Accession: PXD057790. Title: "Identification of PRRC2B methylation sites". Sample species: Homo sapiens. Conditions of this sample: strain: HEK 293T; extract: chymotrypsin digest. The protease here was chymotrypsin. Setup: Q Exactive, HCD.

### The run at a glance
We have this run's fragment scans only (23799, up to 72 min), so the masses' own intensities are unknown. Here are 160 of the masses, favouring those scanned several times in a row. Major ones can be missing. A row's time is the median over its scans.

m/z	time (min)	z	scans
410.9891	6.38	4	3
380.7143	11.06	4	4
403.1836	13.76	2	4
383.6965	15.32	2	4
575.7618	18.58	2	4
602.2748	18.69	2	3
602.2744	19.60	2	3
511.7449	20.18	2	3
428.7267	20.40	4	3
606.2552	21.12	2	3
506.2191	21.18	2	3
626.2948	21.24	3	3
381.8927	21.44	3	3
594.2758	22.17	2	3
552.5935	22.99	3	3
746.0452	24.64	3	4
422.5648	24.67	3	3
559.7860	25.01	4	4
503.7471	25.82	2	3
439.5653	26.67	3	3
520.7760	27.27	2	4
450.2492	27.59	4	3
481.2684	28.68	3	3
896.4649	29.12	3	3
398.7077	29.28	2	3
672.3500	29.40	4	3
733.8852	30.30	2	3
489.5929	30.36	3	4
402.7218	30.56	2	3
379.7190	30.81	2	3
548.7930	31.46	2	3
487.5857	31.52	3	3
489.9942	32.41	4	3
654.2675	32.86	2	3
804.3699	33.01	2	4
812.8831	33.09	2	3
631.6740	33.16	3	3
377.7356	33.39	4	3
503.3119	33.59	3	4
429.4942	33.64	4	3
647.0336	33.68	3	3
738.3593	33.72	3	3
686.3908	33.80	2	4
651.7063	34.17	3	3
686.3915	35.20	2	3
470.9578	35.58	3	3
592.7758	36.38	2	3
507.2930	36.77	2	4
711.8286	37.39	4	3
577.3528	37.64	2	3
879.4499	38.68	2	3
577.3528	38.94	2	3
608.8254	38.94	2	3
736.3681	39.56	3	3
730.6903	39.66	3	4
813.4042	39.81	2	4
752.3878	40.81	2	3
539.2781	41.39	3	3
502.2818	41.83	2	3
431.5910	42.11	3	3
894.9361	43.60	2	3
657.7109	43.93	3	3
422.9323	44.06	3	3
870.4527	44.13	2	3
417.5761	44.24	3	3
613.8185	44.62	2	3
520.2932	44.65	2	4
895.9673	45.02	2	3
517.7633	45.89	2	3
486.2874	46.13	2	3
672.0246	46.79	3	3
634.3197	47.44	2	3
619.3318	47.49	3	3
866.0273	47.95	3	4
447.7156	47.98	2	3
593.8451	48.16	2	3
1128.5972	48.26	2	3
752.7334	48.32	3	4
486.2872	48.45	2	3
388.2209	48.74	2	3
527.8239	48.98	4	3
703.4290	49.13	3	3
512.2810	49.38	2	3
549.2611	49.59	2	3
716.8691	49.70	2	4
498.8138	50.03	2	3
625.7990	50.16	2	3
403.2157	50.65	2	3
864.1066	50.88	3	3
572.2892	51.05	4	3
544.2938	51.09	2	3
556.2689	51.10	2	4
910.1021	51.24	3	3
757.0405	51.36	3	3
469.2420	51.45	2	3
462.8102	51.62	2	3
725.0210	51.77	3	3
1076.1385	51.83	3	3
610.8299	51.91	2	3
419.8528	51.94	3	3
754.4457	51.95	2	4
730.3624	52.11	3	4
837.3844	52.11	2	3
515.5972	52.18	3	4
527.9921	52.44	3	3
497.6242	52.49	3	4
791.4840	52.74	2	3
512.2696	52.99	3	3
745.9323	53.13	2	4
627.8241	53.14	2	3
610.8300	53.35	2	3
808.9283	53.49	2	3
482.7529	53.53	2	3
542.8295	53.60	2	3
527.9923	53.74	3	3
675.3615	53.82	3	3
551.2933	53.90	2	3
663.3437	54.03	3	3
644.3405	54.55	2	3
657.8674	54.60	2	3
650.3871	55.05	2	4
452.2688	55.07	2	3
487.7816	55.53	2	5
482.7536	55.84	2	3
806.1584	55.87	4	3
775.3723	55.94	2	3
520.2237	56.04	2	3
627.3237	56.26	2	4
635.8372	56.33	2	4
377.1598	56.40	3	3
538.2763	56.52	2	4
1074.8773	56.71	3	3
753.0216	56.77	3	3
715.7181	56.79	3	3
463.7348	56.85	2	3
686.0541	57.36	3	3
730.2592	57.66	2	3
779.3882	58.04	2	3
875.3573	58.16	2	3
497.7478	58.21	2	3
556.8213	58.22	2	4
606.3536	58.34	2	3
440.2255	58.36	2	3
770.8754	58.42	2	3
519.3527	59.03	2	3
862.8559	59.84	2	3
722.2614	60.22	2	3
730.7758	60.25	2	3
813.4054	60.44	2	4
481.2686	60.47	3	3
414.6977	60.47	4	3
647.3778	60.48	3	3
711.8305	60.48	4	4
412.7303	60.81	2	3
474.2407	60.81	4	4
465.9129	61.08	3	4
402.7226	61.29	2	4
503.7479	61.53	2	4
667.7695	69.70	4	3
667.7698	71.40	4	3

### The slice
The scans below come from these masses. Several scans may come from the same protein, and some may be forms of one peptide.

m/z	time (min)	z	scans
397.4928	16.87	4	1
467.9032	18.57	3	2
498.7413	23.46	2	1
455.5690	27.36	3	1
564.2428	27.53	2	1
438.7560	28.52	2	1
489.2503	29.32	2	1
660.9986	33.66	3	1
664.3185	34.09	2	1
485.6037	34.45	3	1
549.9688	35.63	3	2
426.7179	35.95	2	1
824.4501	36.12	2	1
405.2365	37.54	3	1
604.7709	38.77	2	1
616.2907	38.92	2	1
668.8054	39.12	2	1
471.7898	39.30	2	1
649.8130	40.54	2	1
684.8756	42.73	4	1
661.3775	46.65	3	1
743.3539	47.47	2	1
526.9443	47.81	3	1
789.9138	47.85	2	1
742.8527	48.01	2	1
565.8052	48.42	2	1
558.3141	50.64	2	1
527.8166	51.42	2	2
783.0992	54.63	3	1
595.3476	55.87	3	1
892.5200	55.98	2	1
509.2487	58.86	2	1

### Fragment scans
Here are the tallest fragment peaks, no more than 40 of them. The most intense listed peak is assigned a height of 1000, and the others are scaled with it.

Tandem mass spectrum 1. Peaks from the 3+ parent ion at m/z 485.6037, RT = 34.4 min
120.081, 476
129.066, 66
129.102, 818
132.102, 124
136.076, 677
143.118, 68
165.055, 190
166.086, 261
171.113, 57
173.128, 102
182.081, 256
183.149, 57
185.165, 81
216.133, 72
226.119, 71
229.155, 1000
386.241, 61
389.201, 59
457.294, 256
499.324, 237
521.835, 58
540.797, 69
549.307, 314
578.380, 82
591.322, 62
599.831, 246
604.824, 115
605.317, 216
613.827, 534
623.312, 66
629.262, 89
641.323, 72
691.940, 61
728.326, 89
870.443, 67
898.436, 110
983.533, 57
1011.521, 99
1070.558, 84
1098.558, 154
Interpreted peaks: 132.102 -> y1, 229.155 -> y2, 216.133 -> b2, 386.241 -> b4, 499.324 -> b5, 549.307 -> b10^2, 613.827 -> b11^2, 540.797 -> b10-NH3^2, 604.824 -> b11-H2O^2, 605.317 -> b11-NH3^2
Leading candidate: KSLGLVDRNNEPL (confident)
From: ATP-dependent RNA helicase DHX30 (DHX30, Q7L2E3)

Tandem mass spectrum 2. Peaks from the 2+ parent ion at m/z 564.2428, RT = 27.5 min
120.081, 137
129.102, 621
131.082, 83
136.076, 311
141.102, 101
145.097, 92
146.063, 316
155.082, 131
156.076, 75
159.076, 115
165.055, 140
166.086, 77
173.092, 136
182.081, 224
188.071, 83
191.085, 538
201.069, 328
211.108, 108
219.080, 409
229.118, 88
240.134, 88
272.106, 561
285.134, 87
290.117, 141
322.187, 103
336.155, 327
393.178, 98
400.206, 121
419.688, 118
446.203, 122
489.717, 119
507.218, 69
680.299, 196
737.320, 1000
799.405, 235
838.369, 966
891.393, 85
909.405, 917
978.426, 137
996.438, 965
Interpreted peaks: 166.086 -> y1, 322.187 -> y2, 680.299 -> y5, 737.320 -> y6, 838.369 -> y7, 419.688 -> y7^2, 909.405 -> y8, 996.438 -> y9, 219.080 -> b2, 290.117 -> b3, 891.393 -> y8-H2O, 446.203 -> y8-H2O^2, 978.426 -> y9-H2O, 489.717 -> y9-H2O^2, 201.069 -> b2-H2O, 272.106 -> b3-H2O, 191.085 -> a2, 131.082 -> SA-CO internal, 145.097 -> AT-CO internal, 155.082 -> AT-H2O internal, 159.076 -> SA internal, 173.092 -> AT internal, 120.081 -> immonium F
Leading candidate: MSATGDNERF (confident)
From: ATP-dependent RNA helicase DHX30 (DHX30, Q7L2E3)

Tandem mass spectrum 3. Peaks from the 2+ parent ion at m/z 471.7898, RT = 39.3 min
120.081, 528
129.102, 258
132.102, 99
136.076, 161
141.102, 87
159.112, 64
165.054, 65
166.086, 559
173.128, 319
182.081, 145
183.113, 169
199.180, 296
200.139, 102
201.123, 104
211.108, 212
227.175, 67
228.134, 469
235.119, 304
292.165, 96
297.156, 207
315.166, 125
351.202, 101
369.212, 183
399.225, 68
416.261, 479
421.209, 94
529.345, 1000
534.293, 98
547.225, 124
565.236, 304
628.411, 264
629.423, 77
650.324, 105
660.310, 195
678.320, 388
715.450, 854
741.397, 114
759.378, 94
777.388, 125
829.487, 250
Interpreted peaks: 132.102 -> y1, 416.261 -> y4, 529.345 -> y5, 628.411 -> y6, 715.450 -> y7, 829.487 -> y8, 228.134 -> b2, 315.166 -> b3, 211.108 -> b2-NH3, 297.156 -> b3-H2O, 200.139 -> a2
Leading candidate: LNSVIGRAL (confident)
From: ATP-dependent RNA helicase DHX30 (DHX30, Q7L2E3)

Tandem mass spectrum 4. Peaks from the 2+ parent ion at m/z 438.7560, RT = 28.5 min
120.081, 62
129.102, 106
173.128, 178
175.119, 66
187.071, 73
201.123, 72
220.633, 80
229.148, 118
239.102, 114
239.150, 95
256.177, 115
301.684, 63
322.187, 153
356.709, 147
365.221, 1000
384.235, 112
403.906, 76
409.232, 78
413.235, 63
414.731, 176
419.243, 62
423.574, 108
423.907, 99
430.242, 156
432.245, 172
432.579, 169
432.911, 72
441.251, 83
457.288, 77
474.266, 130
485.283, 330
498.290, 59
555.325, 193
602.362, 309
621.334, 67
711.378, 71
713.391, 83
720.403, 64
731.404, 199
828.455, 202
Interpreted peaks: 322.187 -> y2, 621.334 -> y5, 720.403 -> y6, 256.177 -> b2, 555.325 -> b5, 239.150 -> b2-NH3, 430.242 -> prec-NH3^2, 120.081 -> immonium F
Leading candidate: RVLADRF (probable)
From: ATP-dependent RNA helicase DHX30 (DHX30, Q7L2E3) (or a close relative)

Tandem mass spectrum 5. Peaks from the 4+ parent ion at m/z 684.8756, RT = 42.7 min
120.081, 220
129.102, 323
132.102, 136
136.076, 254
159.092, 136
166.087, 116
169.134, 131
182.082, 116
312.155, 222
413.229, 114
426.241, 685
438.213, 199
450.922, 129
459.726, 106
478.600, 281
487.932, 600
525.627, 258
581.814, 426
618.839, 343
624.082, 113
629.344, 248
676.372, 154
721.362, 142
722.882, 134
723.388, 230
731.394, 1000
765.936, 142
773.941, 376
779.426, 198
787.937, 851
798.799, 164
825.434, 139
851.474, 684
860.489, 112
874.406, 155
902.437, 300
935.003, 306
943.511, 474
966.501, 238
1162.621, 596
Interpreted peaks: 132.102 -> y1, 851.474 -> y7, 426.241 -> y7^2, 966.501 -> y8, 1162.621 -> y10, 581.814 -> y10^2, 618.839 -> b10^2, 731.394 -> b12^2, 487.932 -> b12^3, 787.937 -> b13^2, 525.627 -> b13^3, 943.511 -> b16^2, 629.344 -> b16^3, 722.882 -> b12-NH3^2, 779.426 -> b13-NH3^2, 935.003 -> b16-NH3^2, 312.155 -> PVD internal, 159.092 -> immonium W, 723.388 -> b12-NH3^2 iso1
Leading candidate: RRRGPVWQEAPQLPVDPHRDTIL (probable)
From: ATP-dependent RNA helicase DHX30 (DHX30, Q7L2E3)

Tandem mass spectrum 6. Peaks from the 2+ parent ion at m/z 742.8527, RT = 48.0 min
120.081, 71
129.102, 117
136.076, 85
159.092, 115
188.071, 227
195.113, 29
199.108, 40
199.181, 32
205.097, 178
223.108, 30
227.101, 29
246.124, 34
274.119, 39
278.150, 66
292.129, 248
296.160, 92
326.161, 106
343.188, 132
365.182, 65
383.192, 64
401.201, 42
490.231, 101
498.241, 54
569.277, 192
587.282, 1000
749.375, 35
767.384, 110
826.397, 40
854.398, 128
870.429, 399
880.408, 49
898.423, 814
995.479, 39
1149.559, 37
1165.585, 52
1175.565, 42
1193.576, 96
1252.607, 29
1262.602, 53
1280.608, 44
Interpreted peaks: 205.097 -> y1, 292.129 -> y2, 490.231 -> y4, 587.282 -> y5, 343.188 -> b2, 569.277 -> b4, 767.384 -> b6, 898.423 -> b7, 995.479 -> b8, 498.241 -> b8^2, 1193.576 -> b10, 1280.608 -> b11, 274.119 -> y2-H2O, 326.161 -> b2-NH3, 749.375 -> b6-H2O, 880.408 -> b7-H2O, 1175.565 -> b10-H2O, 1262.602 -> b11-H2O, 870.429 -> a7, 1165.585 -> a10, 1252.607 -> a11, 195.113 -> PP internal, 199.108 -> PT internal, 227.101 -> PE internal, 278.150 -> PPT-H2O internal, 296.160 -> PPT internal, 383.192 -> PPTS internal, 159.092 -> immonium W
Leading candidate: WRPEPTMPPTSW (confident)
From: ATP-dependent RNA helicase DHX30 (DHX30, Q7L2E3)

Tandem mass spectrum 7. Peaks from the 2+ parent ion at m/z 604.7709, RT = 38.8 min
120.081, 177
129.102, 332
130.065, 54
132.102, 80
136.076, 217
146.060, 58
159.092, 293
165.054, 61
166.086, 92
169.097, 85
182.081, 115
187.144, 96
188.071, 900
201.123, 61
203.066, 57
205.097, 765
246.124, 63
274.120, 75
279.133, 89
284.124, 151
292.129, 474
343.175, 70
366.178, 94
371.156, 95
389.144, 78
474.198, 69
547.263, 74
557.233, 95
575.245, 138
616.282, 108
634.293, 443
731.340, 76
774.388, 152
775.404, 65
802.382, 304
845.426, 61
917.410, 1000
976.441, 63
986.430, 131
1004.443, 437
Interpreted peaks: 205.097 -> y1, 292.129 -> y2, 575.245 -> y5, 343.175 -> b3, 547.263 -> b5, 634.293 -> b6, 731.340 -> b7, 366.178 -> b7^2, 802.382 -> b8, 917.410 -> b9, 1004.443 -> b10, 274.120 -> y2-H2O, 389.144 -> y3-H2O, 557.233 -> y5-H2O, 616.282 -> b6-H2O, 986.430 -> b10-H2O, 774.388 -> a8, 976.441 -> a10, 169.097 -> PA internal, 203.066 -> DS internal, 284.124 -> PAD internal, 371.156 -> SPAD internal, 120.081 -> immonium F, 159.092 -> immonium W
Leading candidate: ADRFGSPADSW (confident)
From: ATP-dependent RNA helicase DHX30 (DHX30, Q7L2E3)

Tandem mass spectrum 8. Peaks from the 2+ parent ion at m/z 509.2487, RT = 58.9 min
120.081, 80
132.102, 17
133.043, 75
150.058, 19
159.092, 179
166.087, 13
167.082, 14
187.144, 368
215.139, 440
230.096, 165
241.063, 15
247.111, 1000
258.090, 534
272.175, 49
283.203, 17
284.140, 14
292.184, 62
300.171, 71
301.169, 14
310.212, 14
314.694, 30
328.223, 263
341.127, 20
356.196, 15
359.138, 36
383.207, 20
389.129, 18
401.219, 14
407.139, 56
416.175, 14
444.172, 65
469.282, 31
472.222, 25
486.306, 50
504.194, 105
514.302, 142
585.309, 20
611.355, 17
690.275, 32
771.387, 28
Interpreted peaks: 150.058 -> y1, 247.111 -> y2, 407.139 -> y3, 504.194 -> y4, 690.275 -> y5, 215.139 -> b2, 328.223 -> b3, 514.302 -> b4, 611.355 -> b5, 771.387 -> b6, 389.129 -> y3-H2O, 310.212 -> b3-H2O, 187.144 -> a2, 486.306 -> a4, 230.096 -> PC[Carbamidomethyl]-CO internal, 258.090 -> PC[Carbamidomethyl] internal, 272.175 -> LW-CO internal, 284.140 -> WP internal, 300.171 -> LW internal, 444.172 -> WPC[Carbamidomethyl] internal, 133.043 -> immonium C(cam), 159.092 -> immonium W
Leading candidate: TLLWPC[Carbamidomethyl]PM (confident)
From: ATP-dependent RNA helicase DHX30 (DHX30, Q7L2E3)

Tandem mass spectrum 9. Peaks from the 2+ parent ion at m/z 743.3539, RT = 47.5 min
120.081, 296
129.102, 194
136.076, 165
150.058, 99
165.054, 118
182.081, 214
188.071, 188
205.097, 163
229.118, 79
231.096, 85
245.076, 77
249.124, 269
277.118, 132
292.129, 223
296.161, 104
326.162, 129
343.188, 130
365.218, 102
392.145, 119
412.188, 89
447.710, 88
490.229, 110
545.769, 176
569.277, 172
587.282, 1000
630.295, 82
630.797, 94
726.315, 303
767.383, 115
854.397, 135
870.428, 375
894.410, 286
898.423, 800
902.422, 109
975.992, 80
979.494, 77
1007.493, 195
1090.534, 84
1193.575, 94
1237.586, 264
Interpreted peaks: 205.097 -> y1, 292.129 -> y2, 490.229 -> y4, 587.282 -> y5, 343.188 -> b2, 569.277 -> b4, 767.383 -> b6, 898.423 -> b7, 1193.575 -> b10, 326.162 -> b2-NH3, 870.428 -> a7, 296.161 -> PPT internal
Leading candidate: WRPEPTMPPTSW via the M+1 peak (confident)
From: ATP-dependent RNA helicase DHX30 (DHX30, Q7L2E3)

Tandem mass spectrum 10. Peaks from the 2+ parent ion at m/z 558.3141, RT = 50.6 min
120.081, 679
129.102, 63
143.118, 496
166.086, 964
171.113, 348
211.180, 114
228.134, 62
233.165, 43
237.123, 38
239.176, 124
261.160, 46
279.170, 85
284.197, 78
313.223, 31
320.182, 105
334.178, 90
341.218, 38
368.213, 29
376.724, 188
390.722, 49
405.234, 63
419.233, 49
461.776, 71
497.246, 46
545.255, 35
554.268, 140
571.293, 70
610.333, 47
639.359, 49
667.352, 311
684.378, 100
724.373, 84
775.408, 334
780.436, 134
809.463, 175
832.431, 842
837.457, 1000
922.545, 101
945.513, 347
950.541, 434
Interpreted peaks: 166.086 -> y1, 279.170 -> y2, 775.408 -> y6, 832.431 -> y7, 945.513 -> y8, 171.113 -> b2, 284.197 -> b3, 341.218 -> b4, 837.457 -> b8, 419.233 -> b8^2, 950.541 -> b9, 261.160 -> y2-H2O, 143.118 -> a2, 313.223 -> a4, 809.463 -> a8, 922.545 -> a9, 497.246 -> PRNE internal, 610.333 -> PRNEL internal, 120.081 -> immonium F
Leading candidate: GLLGPRNELF (confident)
From: ATP-dependent RNA helicase DHX30 (DHX30, Q7L2E3)

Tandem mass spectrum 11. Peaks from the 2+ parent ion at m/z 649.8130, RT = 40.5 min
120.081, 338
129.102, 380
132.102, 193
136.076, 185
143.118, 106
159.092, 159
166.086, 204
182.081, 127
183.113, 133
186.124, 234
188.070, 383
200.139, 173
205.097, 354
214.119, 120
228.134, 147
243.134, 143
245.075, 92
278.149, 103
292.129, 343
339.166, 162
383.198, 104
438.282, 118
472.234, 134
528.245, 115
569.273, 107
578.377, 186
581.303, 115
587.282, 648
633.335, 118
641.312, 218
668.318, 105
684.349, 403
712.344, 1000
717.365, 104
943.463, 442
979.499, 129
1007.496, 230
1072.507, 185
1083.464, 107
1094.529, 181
Compared with scan 6, the neutral mass is about 186.08 Da lighter. Recurring here: that scan's y1, y2 and y5. Moved by the same mass: scan 6's b6 to 581.303 (b5 here), b7 to 712.344 (b6 here), b10 to 1007.496 (b9 here), b11 to 1094.529 (b10 here).
Interpreted peaks: 205.097 -> y1, 292.129 -> y2, 587.282 -> y5, 581.303 -> b5, 712.344 -> b6, 1007.496 -> b9, 1094.529 -> b10, 569.273 -> y5-H2O, 684.349 -> a6, 979.499 -> a9, 159.092 -> immonium W
Leading candidate: RPEPTMPPTSW (confident)
From: ATP-dependent RNA helicase DHX30 (DHX30, Q7L2E3)

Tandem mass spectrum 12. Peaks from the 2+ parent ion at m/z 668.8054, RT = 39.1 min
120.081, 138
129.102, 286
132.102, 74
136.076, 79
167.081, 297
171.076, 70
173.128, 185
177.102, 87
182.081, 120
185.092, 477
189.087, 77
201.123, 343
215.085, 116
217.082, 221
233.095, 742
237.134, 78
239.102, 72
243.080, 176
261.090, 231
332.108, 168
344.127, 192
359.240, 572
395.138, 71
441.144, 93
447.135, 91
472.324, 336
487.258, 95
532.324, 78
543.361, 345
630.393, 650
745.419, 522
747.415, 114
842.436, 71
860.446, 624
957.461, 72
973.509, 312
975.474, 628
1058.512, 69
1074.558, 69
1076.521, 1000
Interpreted peaks: 132.102 -> y1, 359.240 -> y3, 472.324 -> y4, 543.361 -> y5, 630.393 -> y6, 745.419 -> y7, 860.446 -> y8, 975.474 -> y9, 1076.521 -> y10, 261.090 -> b2, 842.436 -> y8-H2O, 957.461 -> y9-H2O, 1058.512 -> y10-H2O, 243.080 -> b2-H2O, 344.127 -> b3-H2O, 233.095 -> a2, 189.087 -> TD-CO internal, 217.082 -> TD internal, 332.108 -> TDD internal, 447.135 -> TDDD internal
Leading candidate: EMTDDDSAIRAL (confident)
From: ATP-dependent RNA helicase DHX30 (DHX30, Q7L2E3)

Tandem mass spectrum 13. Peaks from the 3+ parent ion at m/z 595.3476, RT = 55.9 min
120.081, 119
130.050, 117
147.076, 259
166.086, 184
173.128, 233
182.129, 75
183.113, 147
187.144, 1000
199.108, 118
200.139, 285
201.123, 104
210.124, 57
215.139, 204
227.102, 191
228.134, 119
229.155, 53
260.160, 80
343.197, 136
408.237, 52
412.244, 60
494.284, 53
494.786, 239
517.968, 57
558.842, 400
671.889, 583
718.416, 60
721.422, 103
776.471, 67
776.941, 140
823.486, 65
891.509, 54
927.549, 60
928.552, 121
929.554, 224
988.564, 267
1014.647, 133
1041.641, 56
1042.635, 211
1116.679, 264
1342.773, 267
Interpreted peaks: 166.086 -> y1, 1116.679 -> y9, 558.842 -> y9^2, 1342.773 -> y11, 671.889 -> y11^2, 721.422 -> y12^2, 215.139 -> b2, 343.197 -> b3, 776.941 -> y13-NH3^2, 187.144 -> a2, 199.108 -> PE-CO internal, 200.139 -> QV-CO internal, 227.102 -> PE internal, 228.134 -> QV internal, 120.081 -> immonium F
Leading candidate: TIQVPEPILRKIETF (probable)
From: ATP-dependent RNA helicase DHX30 (DHX30, Q7L2E3)

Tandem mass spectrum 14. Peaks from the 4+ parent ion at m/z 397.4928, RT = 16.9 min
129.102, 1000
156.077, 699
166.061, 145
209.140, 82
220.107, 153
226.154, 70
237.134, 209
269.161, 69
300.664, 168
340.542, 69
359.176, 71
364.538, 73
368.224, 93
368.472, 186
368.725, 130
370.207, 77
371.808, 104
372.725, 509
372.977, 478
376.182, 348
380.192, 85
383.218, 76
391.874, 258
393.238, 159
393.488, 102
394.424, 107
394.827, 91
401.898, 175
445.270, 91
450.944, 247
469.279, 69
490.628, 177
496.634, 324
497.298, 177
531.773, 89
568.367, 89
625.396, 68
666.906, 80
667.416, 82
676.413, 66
Interpreted peaks: 156.077 -> y1, 269.161 -> y2, 370.207 -> y3, 469.279 -> y4, 568.367 -> y10^2, 625.396 -> y11^2, 450.944 -> y12^3, 496.634 -> y13^3, 372.725 -> y13^4, 237.134 -> b2, 666.906 -> y12-H2O^2, 209.140 -> a2, 393.238 -> prec-NH3^4, 372.977 -> y13^4 iso1, 393.488 -> prec-NH3^4 iso1
Leading candidate: VHTNGPKKKKVTLH (confident)
From: ATP-dependent RNA helicase DHX30 (DHX30, Q7L2E3)

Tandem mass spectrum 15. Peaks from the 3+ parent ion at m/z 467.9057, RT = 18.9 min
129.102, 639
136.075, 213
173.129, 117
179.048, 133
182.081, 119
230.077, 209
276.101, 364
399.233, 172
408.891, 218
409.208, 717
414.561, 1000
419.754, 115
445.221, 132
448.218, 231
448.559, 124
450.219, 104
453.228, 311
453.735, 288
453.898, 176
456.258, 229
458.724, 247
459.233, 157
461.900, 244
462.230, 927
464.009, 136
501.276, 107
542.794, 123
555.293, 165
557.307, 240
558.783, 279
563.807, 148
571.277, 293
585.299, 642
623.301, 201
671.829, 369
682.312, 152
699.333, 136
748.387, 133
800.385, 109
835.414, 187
Interpreted peaks: 179.048 -> y1, 276.101 -> y2, 409.208 -> y6^2, 558.783 -> y9^2, 623.301 -> y10^2, 399.233 -> b3, 456.258 -> b4, 585.299 -> b5, 563.807 -> b9^2, 571.277 -> y4-NH3, 699.333 -> y5-NH3, 800.385 -> y6-NH3, 555.293 -> b9-NH3^2, 557.307 -> a5, 461.900 -> prec-H2O^3, 462.230 -> prec-NH3^3
Leading candidate: RELGETQRRPC[Carbamidomethyl] (confident)
From: ATP-dependent RNA helicase DHX30 (DHX30, Q7L2E3)

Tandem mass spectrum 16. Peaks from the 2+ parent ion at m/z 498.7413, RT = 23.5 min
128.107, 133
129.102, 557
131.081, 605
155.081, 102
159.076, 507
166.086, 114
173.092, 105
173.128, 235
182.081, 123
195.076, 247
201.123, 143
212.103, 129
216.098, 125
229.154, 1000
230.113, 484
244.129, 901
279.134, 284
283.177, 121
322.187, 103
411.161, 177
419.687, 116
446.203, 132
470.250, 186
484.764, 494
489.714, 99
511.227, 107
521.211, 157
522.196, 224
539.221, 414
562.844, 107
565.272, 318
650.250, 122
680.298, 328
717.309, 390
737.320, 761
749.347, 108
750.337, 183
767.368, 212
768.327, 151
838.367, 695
Interpreted peaks: 229.154 -> y2, 767.368 -> y7, 230.113 -> b2, 768.327 -> b7, 749.347 -> y7-H2O, 750.337 -> y7-NH3, 212.103 -> b2-H2O
Leading candidate: TQQDSHAPL (possible)
From: ATP-dependent RNA helicase DHX30 (DHX30, Q7L2E3), if the peptide is right

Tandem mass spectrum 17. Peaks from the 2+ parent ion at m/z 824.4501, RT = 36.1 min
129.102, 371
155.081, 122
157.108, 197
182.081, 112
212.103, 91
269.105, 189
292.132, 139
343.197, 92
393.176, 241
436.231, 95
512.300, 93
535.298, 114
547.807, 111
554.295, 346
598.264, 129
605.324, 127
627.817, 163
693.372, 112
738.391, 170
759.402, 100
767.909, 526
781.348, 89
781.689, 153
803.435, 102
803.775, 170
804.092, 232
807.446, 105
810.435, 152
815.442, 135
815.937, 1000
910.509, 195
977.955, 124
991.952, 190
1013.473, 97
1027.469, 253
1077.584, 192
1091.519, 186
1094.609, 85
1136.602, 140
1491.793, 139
Interpreted peaks: 343.197 -> y4, 554.295 -> y7, 910.509 -> y10, 1136.602 -> y12, 1491.793 -> y15, 512.300 -> b4, 738.391 -> b6, 1094.609 -> b9, 547.807 -> b9^2, 693.372 -> y8-NH3, 1077.584 -> b9-NH3, 815.442 -> prec-H2O^2, 815.937 -> prec-NH3^2, 212.103 -> PGG internal
Leading candidate: RQLNPESIRPGGPGGL (probable)
From: ATP-dependent RNA helicase DHX30 (DHX30, Q7L2E3)

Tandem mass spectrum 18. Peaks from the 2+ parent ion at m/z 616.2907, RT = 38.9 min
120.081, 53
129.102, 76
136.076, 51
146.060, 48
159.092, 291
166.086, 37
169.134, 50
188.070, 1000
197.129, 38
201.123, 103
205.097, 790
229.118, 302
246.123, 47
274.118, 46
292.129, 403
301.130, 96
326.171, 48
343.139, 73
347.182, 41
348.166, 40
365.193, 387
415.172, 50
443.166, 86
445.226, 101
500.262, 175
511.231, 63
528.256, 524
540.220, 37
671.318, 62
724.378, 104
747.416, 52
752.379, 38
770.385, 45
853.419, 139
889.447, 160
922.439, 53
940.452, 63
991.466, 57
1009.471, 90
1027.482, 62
Interpreted peaks: 205.097 -> y1, 292.129 -> y2, 365.193 -> b3, 528.256 -> b4, 724.378 -> b6, 853.419 -> b7, 940.452 -> b8, 1027.482 -> b9, 274.118 -> y2-H2O, 347.182 -> b3-H2O, 348.166 -> b3-NH3, 511.231 -> b4-NH3, 922.439 -> b8-H2O, 1009.471 -> b9-H2O, 500.262 -> a4, 169.134 -> PV-CO internal, 197.129 -> PV internal, 201.123 -> VE-CO internal, 229.118 -> VE internal, 301.130 -> HY internal, 326.171 -> PVE internal, 415.172 -> NHY internal, 136.076 -> immonium Y, 159.092 -> immonium W
Leading candidate: LNHYPVESSW (confident)
From: ATP-dependent RNA helicase DHX30 (DHX30, Q7L2E3)

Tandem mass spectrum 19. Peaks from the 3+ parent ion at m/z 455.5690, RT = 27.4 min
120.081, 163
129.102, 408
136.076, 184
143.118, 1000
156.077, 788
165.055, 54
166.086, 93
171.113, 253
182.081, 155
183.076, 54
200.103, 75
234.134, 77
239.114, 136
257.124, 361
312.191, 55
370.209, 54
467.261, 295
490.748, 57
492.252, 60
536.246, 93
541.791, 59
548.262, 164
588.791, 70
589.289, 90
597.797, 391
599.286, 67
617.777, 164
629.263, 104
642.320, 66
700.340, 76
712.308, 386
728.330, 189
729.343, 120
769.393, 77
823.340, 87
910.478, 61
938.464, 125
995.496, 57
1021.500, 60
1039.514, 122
Interpreted peaks: 156.077 -> y1, 257.124 -> y2, 370.209 -> y3, 467.261 -> y4, 234.134 -> y4^2, 490.748 -> y8^2, 548.262 -> y9^2, 597.797 -> y10^2, 171.113 -> b2, 769.393 -> b7, 995.496 -> b9, 239.114 -> y2-H2O, 588.791 -> y10-H2O^2, 589.289 -> y10-NH3^2, 143.118 -> a2, 312.191 -> PLT internal
Leading candidate: GLVDRNNEPLTH (confident)
From: ATP-dependent RNA helicase DHX30 (DHX30, Q7L2E3)

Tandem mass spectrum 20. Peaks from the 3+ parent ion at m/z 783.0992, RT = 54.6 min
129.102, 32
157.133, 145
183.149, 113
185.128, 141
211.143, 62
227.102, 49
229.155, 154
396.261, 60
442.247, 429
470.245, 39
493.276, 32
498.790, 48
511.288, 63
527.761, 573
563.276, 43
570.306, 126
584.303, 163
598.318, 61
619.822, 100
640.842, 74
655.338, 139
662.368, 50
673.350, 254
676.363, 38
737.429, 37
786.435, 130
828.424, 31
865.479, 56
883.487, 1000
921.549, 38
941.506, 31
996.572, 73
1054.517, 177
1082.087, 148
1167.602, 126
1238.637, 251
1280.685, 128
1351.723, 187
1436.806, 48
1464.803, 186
Interpreted peaks: 229.155 -> y2, 673.350 -> y7, 786.435 -> y8, 883.487 -> y9, 442.247 -> y9^2, 996.572 -> y10, 498.790 -> y10^2, 1082.087 -> y20^2, 185.128 -> b2, 921.549 -> b8, 1238.637 -> b11, 619.822 -> b11^2, 1351.723 -> b12, 676.363 -> b12^2, 1464.803 -> b13, 211.143 -> y2-H2O, 598.318 -> y6-H2O, 655.338 -> y7-H2O, 865.479 -> y9-H2O, 157.133 -> a2, 1436.806 -> a13, 227.102 -> PE internal, 396.261 -> PLGK internal, 511.288 -> PLGKD internal, 737.429 -> PELRLQ internal
Leading candidate: IAPELRLQSDDILPLGKDSGPL (probable)
From: ATP-dependent RNA helicase DHX30 (DHX30, Q7L2E3)

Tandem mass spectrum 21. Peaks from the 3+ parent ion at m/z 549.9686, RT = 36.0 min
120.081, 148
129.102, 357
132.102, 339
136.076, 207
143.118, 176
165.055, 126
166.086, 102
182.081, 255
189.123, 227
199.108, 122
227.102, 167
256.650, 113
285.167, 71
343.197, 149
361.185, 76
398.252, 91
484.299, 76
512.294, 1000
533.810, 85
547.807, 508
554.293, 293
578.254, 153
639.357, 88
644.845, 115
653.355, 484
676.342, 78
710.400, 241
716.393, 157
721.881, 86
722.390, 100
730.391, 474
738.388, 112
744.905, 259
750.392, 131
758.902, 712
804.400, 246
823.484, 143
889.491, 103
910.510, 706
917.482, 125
Same neutral mass as scan 17, at another charge and at about the same time. The peaks in common include scan 17's b4, b6, b9^2, y4, y7 and y10.
Interpreted peaks: 132.102 -> y1, 189.123 -> y2, 343.197 -> y4, 554.293 -> y7, 710.400 -> y8, 823.484 -> y9, 910.510 -> y10, 285.167 -> b2, 398.252 -> b3, 512.294 -> b4, 256.650 -> b4^2, 738.388 -> b6, 547.807 -> b9^2, 653.355 -> b12^2, 730.391 -> b14^2, 758.902 -> b15^2, 361.185 -> b6-NH3^2, 644.845 -> b12-NH3^2, 721.881 -> b14-NH3^2, 750.392 -> b15-NH3^2, 484.299 -> a4, 199.108 -> PE-CO internal, 227.102 -> PE internal, 722.390 -> b14-NH3^2 iso1
Leading candidate: RQLNPESIRPGGPGGL (confident)
From: ATP-dependent RNA helicase DHX30 (DHX30, Q7L2E3)

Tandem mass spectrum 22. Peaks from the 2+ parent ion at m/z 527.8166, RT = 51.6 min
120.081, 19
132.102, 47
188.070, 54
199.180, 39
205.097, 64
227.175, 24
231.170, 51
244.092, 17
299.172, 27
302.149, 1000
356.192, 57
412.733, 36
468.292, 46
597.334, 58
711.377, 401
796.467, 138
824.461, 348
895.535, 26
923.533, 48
Interpreted peaks: 132.102 -> y1, 231.170 -> y2, 468.292 -> b4, 597.334 -> b5, 299.172 -> b5^2, 711.377 -> b6, 356.192 -> b6^2, 824.461 -> b7, 412.733 -> b7^2, 923.533 -> b8, 796.467 -> a7, 895.535 -> a8, 244.092 -> EN internal
Leading candidate: RTPLENLVL (confident)
From: ATP-dependent RNA helicase DHX30 (DHX30, Q7L2E3)

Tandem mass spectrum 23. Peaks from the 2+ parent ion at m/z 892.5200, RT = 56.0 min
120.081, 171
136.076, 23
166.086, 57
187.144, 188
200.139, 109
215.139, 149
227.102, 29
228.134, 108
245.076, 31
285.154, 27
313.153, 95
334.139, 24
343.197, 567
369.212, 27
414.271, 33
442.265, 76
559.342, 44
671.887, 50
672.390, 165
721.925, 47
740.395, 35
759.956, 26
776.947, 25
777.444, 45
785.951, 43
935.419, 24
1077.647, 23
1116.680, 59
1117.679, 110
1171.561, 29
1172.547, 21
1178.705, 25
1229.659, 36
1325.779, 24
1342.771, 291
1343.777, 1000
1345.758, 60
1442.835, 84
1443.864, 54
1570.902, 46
Same neutral mass as scan 13, in a different charge state and at about the same time. Shared peaks include that scan's b2, b3, y1, y9, y11 and y11^2.
Interpreted peaks: 166.086 -> y1, 1116.680 -> y9, 1342.771 -> y11, 671.887 -> y11^2, 215.139 -> b2, 343.197 -> b3, 442.265 -> b4, 776.947 -> y13-NH3^2, 187.144 -> a2, 414.271 -> a4, 200.139 -> QV-CO internal, 227.102 -> PE internal, 228.134 -> QV internal, 120.081 -> immonium F, 777.444 -> y13-NH3^2 iso1
Leading candidate: TIQVPEPILRKIETF (probable)
From: ATP-dependent RNA helicase DHX30 (DHX30, Q7L2E3)

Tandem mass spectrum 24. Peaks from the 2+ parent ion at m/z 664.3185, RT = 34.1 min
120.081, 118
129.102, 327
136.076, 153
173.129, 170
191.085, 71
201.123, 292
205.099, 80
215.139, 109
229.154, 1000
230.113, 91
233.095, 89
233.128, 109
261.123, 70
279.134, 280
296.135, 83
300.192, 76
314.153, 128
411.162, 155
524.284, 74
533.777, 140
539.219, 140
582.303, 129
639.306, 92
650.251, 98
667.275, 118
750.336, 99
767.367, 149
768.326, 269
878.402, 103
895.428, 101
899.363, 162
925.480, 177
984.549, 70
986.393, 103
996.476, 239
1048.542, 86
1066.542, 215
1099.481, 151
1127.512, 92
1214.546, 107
Interpreted peaks: 229.154 -> y2, 300.192 -> y3, 524.284 -> y5, 639.306 -> y6, 767.367 -> y7, 895.428 -> y8, 996.476 -> y9, 1127.512 -> y10, 1214.546 -> y11, 201.123 -> b2, 1099.481 -> b10, 750.336 -> y7-NH3, 878.402 -> y8-NH3, 314.153 -> b3-H2O, 173.129 -> a2, 205.099 -> MT-CO internal, 230.113 -> TQ internal, 233.095 -> MT internal, 296.135 -> SHA internal, 411.162 -> DSHA internal
Leading candidate: LSMTQQDSHAPL (confident)
From: ATP-dependent RNA helicase DHX30 (DHX30, Q7L2E3)

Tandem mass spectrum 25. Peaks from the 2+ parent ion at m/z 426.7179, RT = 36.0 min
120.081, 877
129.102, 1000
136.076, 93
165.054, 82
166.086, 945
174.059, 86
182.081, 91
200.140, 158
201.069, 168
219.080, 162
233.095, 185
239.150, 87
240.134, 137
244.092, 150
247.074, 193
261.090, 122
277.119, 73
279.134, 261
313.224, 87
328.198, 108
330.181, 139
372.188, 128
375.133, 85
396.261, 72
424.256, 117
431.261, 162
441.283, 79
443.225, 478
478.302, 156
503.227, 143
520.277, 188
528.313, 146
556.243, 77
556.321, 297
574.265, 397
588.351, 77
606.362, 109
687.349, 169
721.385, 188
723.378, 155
Interpreted peaks: 166.086 -> y1, 478.302 -> y4, 606.362 -> y5, 721.385 -> y6, 247.074 -> b2, 375.133 -> b3, 503.227 -> b4, 574.265 -> b5, 687.349 -> b6, 219.080 -> a2, 200.140 -> KA internal, 244.092 -> DQ internal, 313.224 -> KAI internal, 328.198 -> QKA internal, 372.188 -> DQK internal, 441.283 -> QKAI internal, 443.225 -> DQKA internal, 120.081 -> immonium F
Leading candidate: MDQKAIF (confident)
From: ATP-dependent RNA helicase DHX30 (DHX30, Q7L2E3)

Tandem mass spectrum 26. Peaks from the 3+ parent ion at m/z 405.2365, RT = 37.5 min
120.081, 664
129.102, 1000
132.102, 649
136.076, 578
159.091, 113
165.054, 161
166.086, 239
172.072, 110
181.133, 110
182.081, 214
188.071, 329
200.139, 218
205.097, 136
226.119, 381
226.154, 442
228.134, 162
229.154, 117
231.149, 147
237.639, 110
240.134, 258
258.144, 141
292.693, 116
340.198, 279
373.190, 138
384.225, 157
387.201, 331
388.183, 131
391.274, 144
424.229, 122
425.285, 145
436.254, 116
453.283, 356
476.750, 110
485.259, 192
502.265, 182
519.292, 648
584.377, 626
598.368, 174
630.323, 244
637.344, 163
Interpreted peaks: 132.102 -> y1, 584.377 -> y5, 292.693 -> y5^2, 258.144 -> b2, 502.265 -> b4, 630.323 -> b5, 485.259 -> b8^2, 240.134 -> b2-H2O, 387.201 -> b3-H2O, 388.183 -> b3-NH3, 476.750 -> b8-NH3^2, 340.198 -> PKN internal, 453.283 -> PKNL internal, 120.081 -> immonium F
Leading candidate: KEFPQPKNLL (confident)
From: ATP-dependent RNA helicase DHX30 (DHX30, Q7L2E3)

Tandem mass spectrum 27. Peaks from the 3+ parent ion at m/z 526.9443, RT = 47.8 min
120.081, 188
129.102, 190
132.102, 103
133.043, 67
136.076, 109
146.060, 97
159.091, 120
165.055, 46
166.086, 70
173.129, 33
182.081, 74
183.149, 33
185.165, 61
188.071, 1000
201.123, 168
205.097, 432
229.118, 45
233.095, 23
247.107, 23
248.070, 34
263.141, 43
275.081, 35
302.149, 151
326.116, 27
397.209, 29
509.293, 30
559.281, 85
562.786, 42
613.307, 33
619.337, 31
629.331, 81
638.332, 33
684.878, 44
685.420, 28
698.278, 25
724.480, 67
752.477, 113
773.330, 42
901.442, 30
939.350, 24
Interpreted peaks: 205.097 -> y1, 229.118 -> b2, 685.420 -> b6, 638.332 -> b11^2, 629.331 -> y5-H2O, 201.123 -> a2, 133.043 -> immonium C(cam), 159.091 -> immonium W
Leading candidate: DLKTKVSC[Carbamidomethyl]LETVW (probable)
From: ATP-dependent RNA helicase DHX30 (DHX30, Q7L2E3)

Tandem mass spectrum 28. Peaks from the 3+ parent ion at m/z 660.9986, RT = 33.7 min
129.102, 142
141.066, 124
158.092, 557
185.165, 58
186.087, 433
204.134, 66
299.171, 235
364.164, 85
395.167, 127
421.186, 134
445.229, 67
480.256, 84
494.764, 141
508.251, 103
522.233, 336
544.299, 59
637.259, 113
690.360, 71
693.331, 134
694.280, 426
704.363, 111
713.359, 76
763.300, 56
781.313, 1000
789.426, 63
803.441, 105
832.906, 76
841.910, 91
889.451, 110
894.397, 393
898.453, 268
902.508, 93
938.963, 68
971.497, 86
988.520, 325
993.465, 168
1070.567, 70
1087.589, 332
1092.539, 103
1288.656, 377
Interpreted peaks: 204.134 -> y2, 364.164 -> y3, 421.186 -> y4, 522.233 -> y5, 637.259 -> y6, 694.280 -> y7, 781.313 -> y8, 894.397 -> y9, 993.465 -> y10, 1092.539 -> y11, 1288.656 -> y13, 713.359 -> y14^2, 841.910 -> y16^2, 898.453 -> y17^2, 186.087 -> b2, 299.171 -> b3, 693.331 -> b6, 889.451 -> b8, 445.229 -> b8^2, 988.520 -> b9, 494.764 -> b9^2, 1087.589 -> b10, 544.299 -> b10^2, 129.102 -> y1-H2O, 763.300 -> y8-H2O, 832.906 -> y16-H2O^2, 971.497 -> b9-NH3, 1070.567 -> b10-NH3, 158.092 -> a2, 395.167 -> EQH internal, 508.251 -> IEQH internal
Leading candidate: NAIEQHPVVVISGDTGC[Carbamidomethyl]GK (confident)
From: ATP-dependent RNA helicase DHX30 (DHX30, Q7L2E3)

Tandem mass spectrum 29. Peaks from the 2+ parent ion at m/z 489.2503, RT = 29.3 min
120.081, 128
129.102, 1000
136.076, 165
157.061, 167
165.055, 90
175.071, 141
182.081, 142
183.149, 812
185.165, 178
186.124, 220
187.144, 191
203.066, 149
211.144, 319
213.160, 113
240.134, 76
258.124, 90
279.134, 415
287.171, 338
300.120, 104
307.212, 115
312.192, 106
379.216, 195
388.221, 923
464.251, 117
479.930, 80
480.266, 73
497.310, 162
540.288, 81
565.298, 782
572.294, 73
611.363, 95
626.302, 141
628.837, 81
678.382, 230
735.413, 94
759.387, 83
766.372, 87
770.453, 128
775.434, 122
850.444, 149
Interpreted peaks: 182.081 -> y1, 279.134 -> y2, 464.251 -> y4, 565.298 -> y5, 678.382 -> y6, 775.434 -> y7, 388.221 -> y7^2, 203.066 -> b2, 300.120 -> b3, 379.216 -> y7-H2O^2, 175.071 -> a2, 287.171 -> TGK internal, 312.192 -> PIT internal, 497.310 -> PITGK internal, 136.076 -> immonium Y
Leading candidate: SDPITGKPY (confident)
From: ATP-dependent RNA helicase DHX30 (DHX30, Q7L2E3)

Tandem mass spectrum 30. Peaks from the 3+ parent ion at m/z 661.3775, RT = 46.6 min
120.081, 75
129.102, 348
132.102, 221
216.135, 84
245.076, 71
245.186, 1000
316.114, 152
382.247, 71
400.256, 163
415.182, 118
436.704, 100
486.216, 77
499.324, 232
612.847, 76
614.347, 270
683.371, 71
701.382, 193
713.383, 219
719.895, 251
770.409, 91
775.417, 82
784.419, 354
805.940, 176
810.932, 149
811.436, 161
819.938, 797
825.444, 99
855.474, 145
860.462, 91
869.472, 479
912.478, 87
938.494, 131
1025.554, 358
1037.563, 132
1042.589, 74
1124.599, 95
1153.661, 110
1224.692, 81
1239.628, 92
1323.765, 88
Interpreted peaks: 132.102 -> y1, 245.186 -> y2, 400.256 -> b4, 499.324 -> b5, 614.347 -> b6, 701.382 -> b7, 912.478 -> b9, 1025.554 -> b10, 1153.661 -> b11, 1224.692 -> b12, 612.847 -> b12^2, 1323.765 -> b13, 719.895 -> b14^2, 784.419 -> b15^2, 819.938 -> b16^2, 869.472 -> b17^2, 382.247 -> b4-H2O, 683.371 -> b7-H2O, 775.417 -> b15-H2O^2, 810.932 -> b16-H2O^2, 860.462 -> b17-H2O^2, 216.135 -> SK internal, 245.076 -> DE internal, 316.114 -> DEA internal, 415.182 -> AVDE internal, 811.436 -> b16-H2O^2 iso1
Leading candidate: LSKAVDSPNIKAVDEAVIL (confident)
From: ATP-dependent RNA helicase DHX30 (DHX30, Q7L2E3)

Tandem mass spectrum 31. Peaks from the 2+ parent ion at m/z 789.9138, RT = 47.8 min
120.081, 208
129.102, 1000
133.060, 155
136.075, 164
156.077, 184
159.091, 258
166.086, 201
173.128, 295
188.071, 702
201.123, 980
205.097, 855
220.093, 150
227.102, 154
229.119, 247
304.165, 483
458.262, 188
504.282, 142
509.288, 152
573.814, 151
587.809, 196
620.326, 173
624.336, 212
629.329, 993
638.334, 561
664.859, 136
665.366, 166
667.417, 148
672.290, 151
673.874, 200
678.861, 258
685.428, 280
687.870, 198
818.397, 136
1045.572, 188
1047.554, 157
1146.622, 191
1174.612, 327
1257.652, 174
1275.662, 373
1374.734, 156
The same neutral mass as scan 27, at another charge and at about the same time. Shared peaks include that scan's b2, b6, b11^2 and y1.
Interpreted peaks: 205.097 -> y1, 304.165 -> y2, 229.119 -> b2, 458.262 -> b4, 685.428 -> b6, 1045.572 -> b9, 1174.612 -> b10, 587.809 -> b10^2, 1275.662 -> b11, 638.334 -> b11^2, 1374.734 -> b12, 687.870 -> b12^2, 629.329 -> y5-H2O, 667.417 -> b6-H2O, 1257.652 -> b11-H2O, 678.861 -> b12-H2O^2, 201.123 -> a2, 1146.622 -> a10, 159.091 -> immonium W
Leading candidate: DLKTKVSC[Carbamidomethyl]LETVW (confident)
From: ATP-dependent RNA helicase DHX30 (DHX30, Q7L2E3)

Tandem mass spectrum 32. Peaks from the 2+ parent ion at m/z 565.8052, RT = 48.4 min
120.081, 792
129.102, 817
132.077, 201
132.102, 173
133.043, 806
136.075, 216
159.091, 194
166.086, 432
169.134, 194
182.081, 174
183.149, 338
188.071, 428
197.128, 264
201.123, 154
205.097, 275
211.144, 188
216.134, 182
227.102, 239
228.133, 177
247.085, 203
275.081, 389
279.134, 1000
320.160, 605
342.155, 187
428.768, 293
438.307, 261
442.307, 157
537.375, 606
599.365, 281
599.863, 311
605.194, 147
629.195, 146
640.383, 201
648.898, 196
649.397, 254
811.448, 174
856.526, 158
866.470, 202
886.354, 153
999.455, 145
Interpreted peaks: 166.086 -> y1, 320.160 -> y3, 856.526 -> y8, 428.768 -> y8^2, 275.081 -> b3, 811.448 -> b8, 205.097 -> y2-H2O, 247.085 -> a3, 438.307 -> PVIK internal, 537.375 -> PVIKV internal, 120.081 -> immonium F, 133.043 -> immonium C(cam)
Leading candidate: GGC[Carbamidomethyl]PVIKVPGF (probable)
From: ATP-dependent RNA helicase DHX30 (DHX30, Q7L2E3)

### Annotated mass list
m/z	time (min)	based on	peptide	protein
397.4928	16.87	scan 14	VHTNGPKKKKVTLH	DHX30
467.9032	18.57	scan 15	RELGETQRRPC[Carbamidomethyl]	DHX30
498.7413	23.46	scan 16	TQQDSHAPL (uncertain)	DHX30, if the peptide is right
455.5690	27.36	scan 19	GLVDRNNEPLTH	DHX30
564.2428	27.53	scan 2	MSATGDNERF	DHX30
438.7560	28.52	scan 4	RVLADRF	DHX30 (or a close relative)
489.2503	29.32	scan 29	SDPITGKPY	DHX30
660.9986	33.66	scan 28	NAIEQHPVVVISGDTGC[Carbamidomethyl]GK	DHX30
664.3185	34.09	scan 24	LSMTQQDSHAPL	DHX30
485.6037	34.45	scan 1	KSLGLVDRNNEPL	DHX30
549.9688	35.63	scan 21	RQLNPESIRPGGPGGL	DHX30
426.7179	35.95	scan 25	MDQKAIF	DHX30
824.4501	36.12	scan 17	RQLNPESIRPGGPGGL	DHX30
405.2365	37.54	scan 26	KEFPQPKNLL	DHX30
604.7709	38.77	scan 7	ADRFGSPADSW	DHX30
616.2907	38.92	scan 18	LNHYPVESSW	DHX30
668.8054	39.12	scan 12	EMTDDDSAIRAL	DHX30
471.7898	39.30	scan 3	LNSVIGRAL	DHX30
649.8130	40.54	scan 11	RPEPTMPPTSW	DHX30
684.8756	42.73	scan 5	RRRGPVWQEAPQLPVDPHRDTIL	DHX30
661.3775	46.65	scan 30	LSKAVDSPNIKAVDEAVIL	DHX30
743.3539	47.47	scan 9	WRPEPTMPPTSW via the M+1 peak	DHX30
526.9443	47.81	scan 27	DLKTKVSC[Carbamidomethyl]LETVW	DHX30
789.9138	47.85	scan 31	DLKTKVSC[Carbamidomethyl]LETVW	DHX30
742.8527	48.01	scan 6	WRPEPTMPPTSW	DHX30
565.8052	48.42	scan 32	GGC[Carbamidomethyl]PVIKVPGF	DHX30
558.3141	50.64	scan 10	GLLGPRNELF	DHX30
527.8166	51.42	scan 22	RTPLENLVL	DHX30
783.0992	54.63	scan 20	IAPELRLQSDDILPLGKDSGPL	DHX30
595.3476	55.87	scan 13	TIQVPEPILRKIETF	DHX30
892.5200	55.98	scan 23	TIQVPEPILRKIETF	DHX30
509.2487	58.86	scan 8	TLLWPC[Carbamidomethyl]PM	DHX30

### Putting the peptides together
- Scans 1, 2, 3, 4, 5, 6, 7, 8, 9, 10, 11, 12, 13, 14, 15, 17, 18, 19, 20, 21, 22, 23, 24, 25, 26, 27, 28, 29, 30, 31 and 32: 27 peptides of ATP-dependent RNA helicase DHX30 (DHX30, Q7L2E3). These scans cover residues 48-65, 77-90, 125-134, 140-181, 208-219, 228-239, 281-288, 313-327, 336-402, 422-463, 590-599, 604-614, 711-717, 758-770, 813-821 and 836-854 of its 1194 residues. 1 of the peptides could also come from a close relative. Scan 16 may belong here too.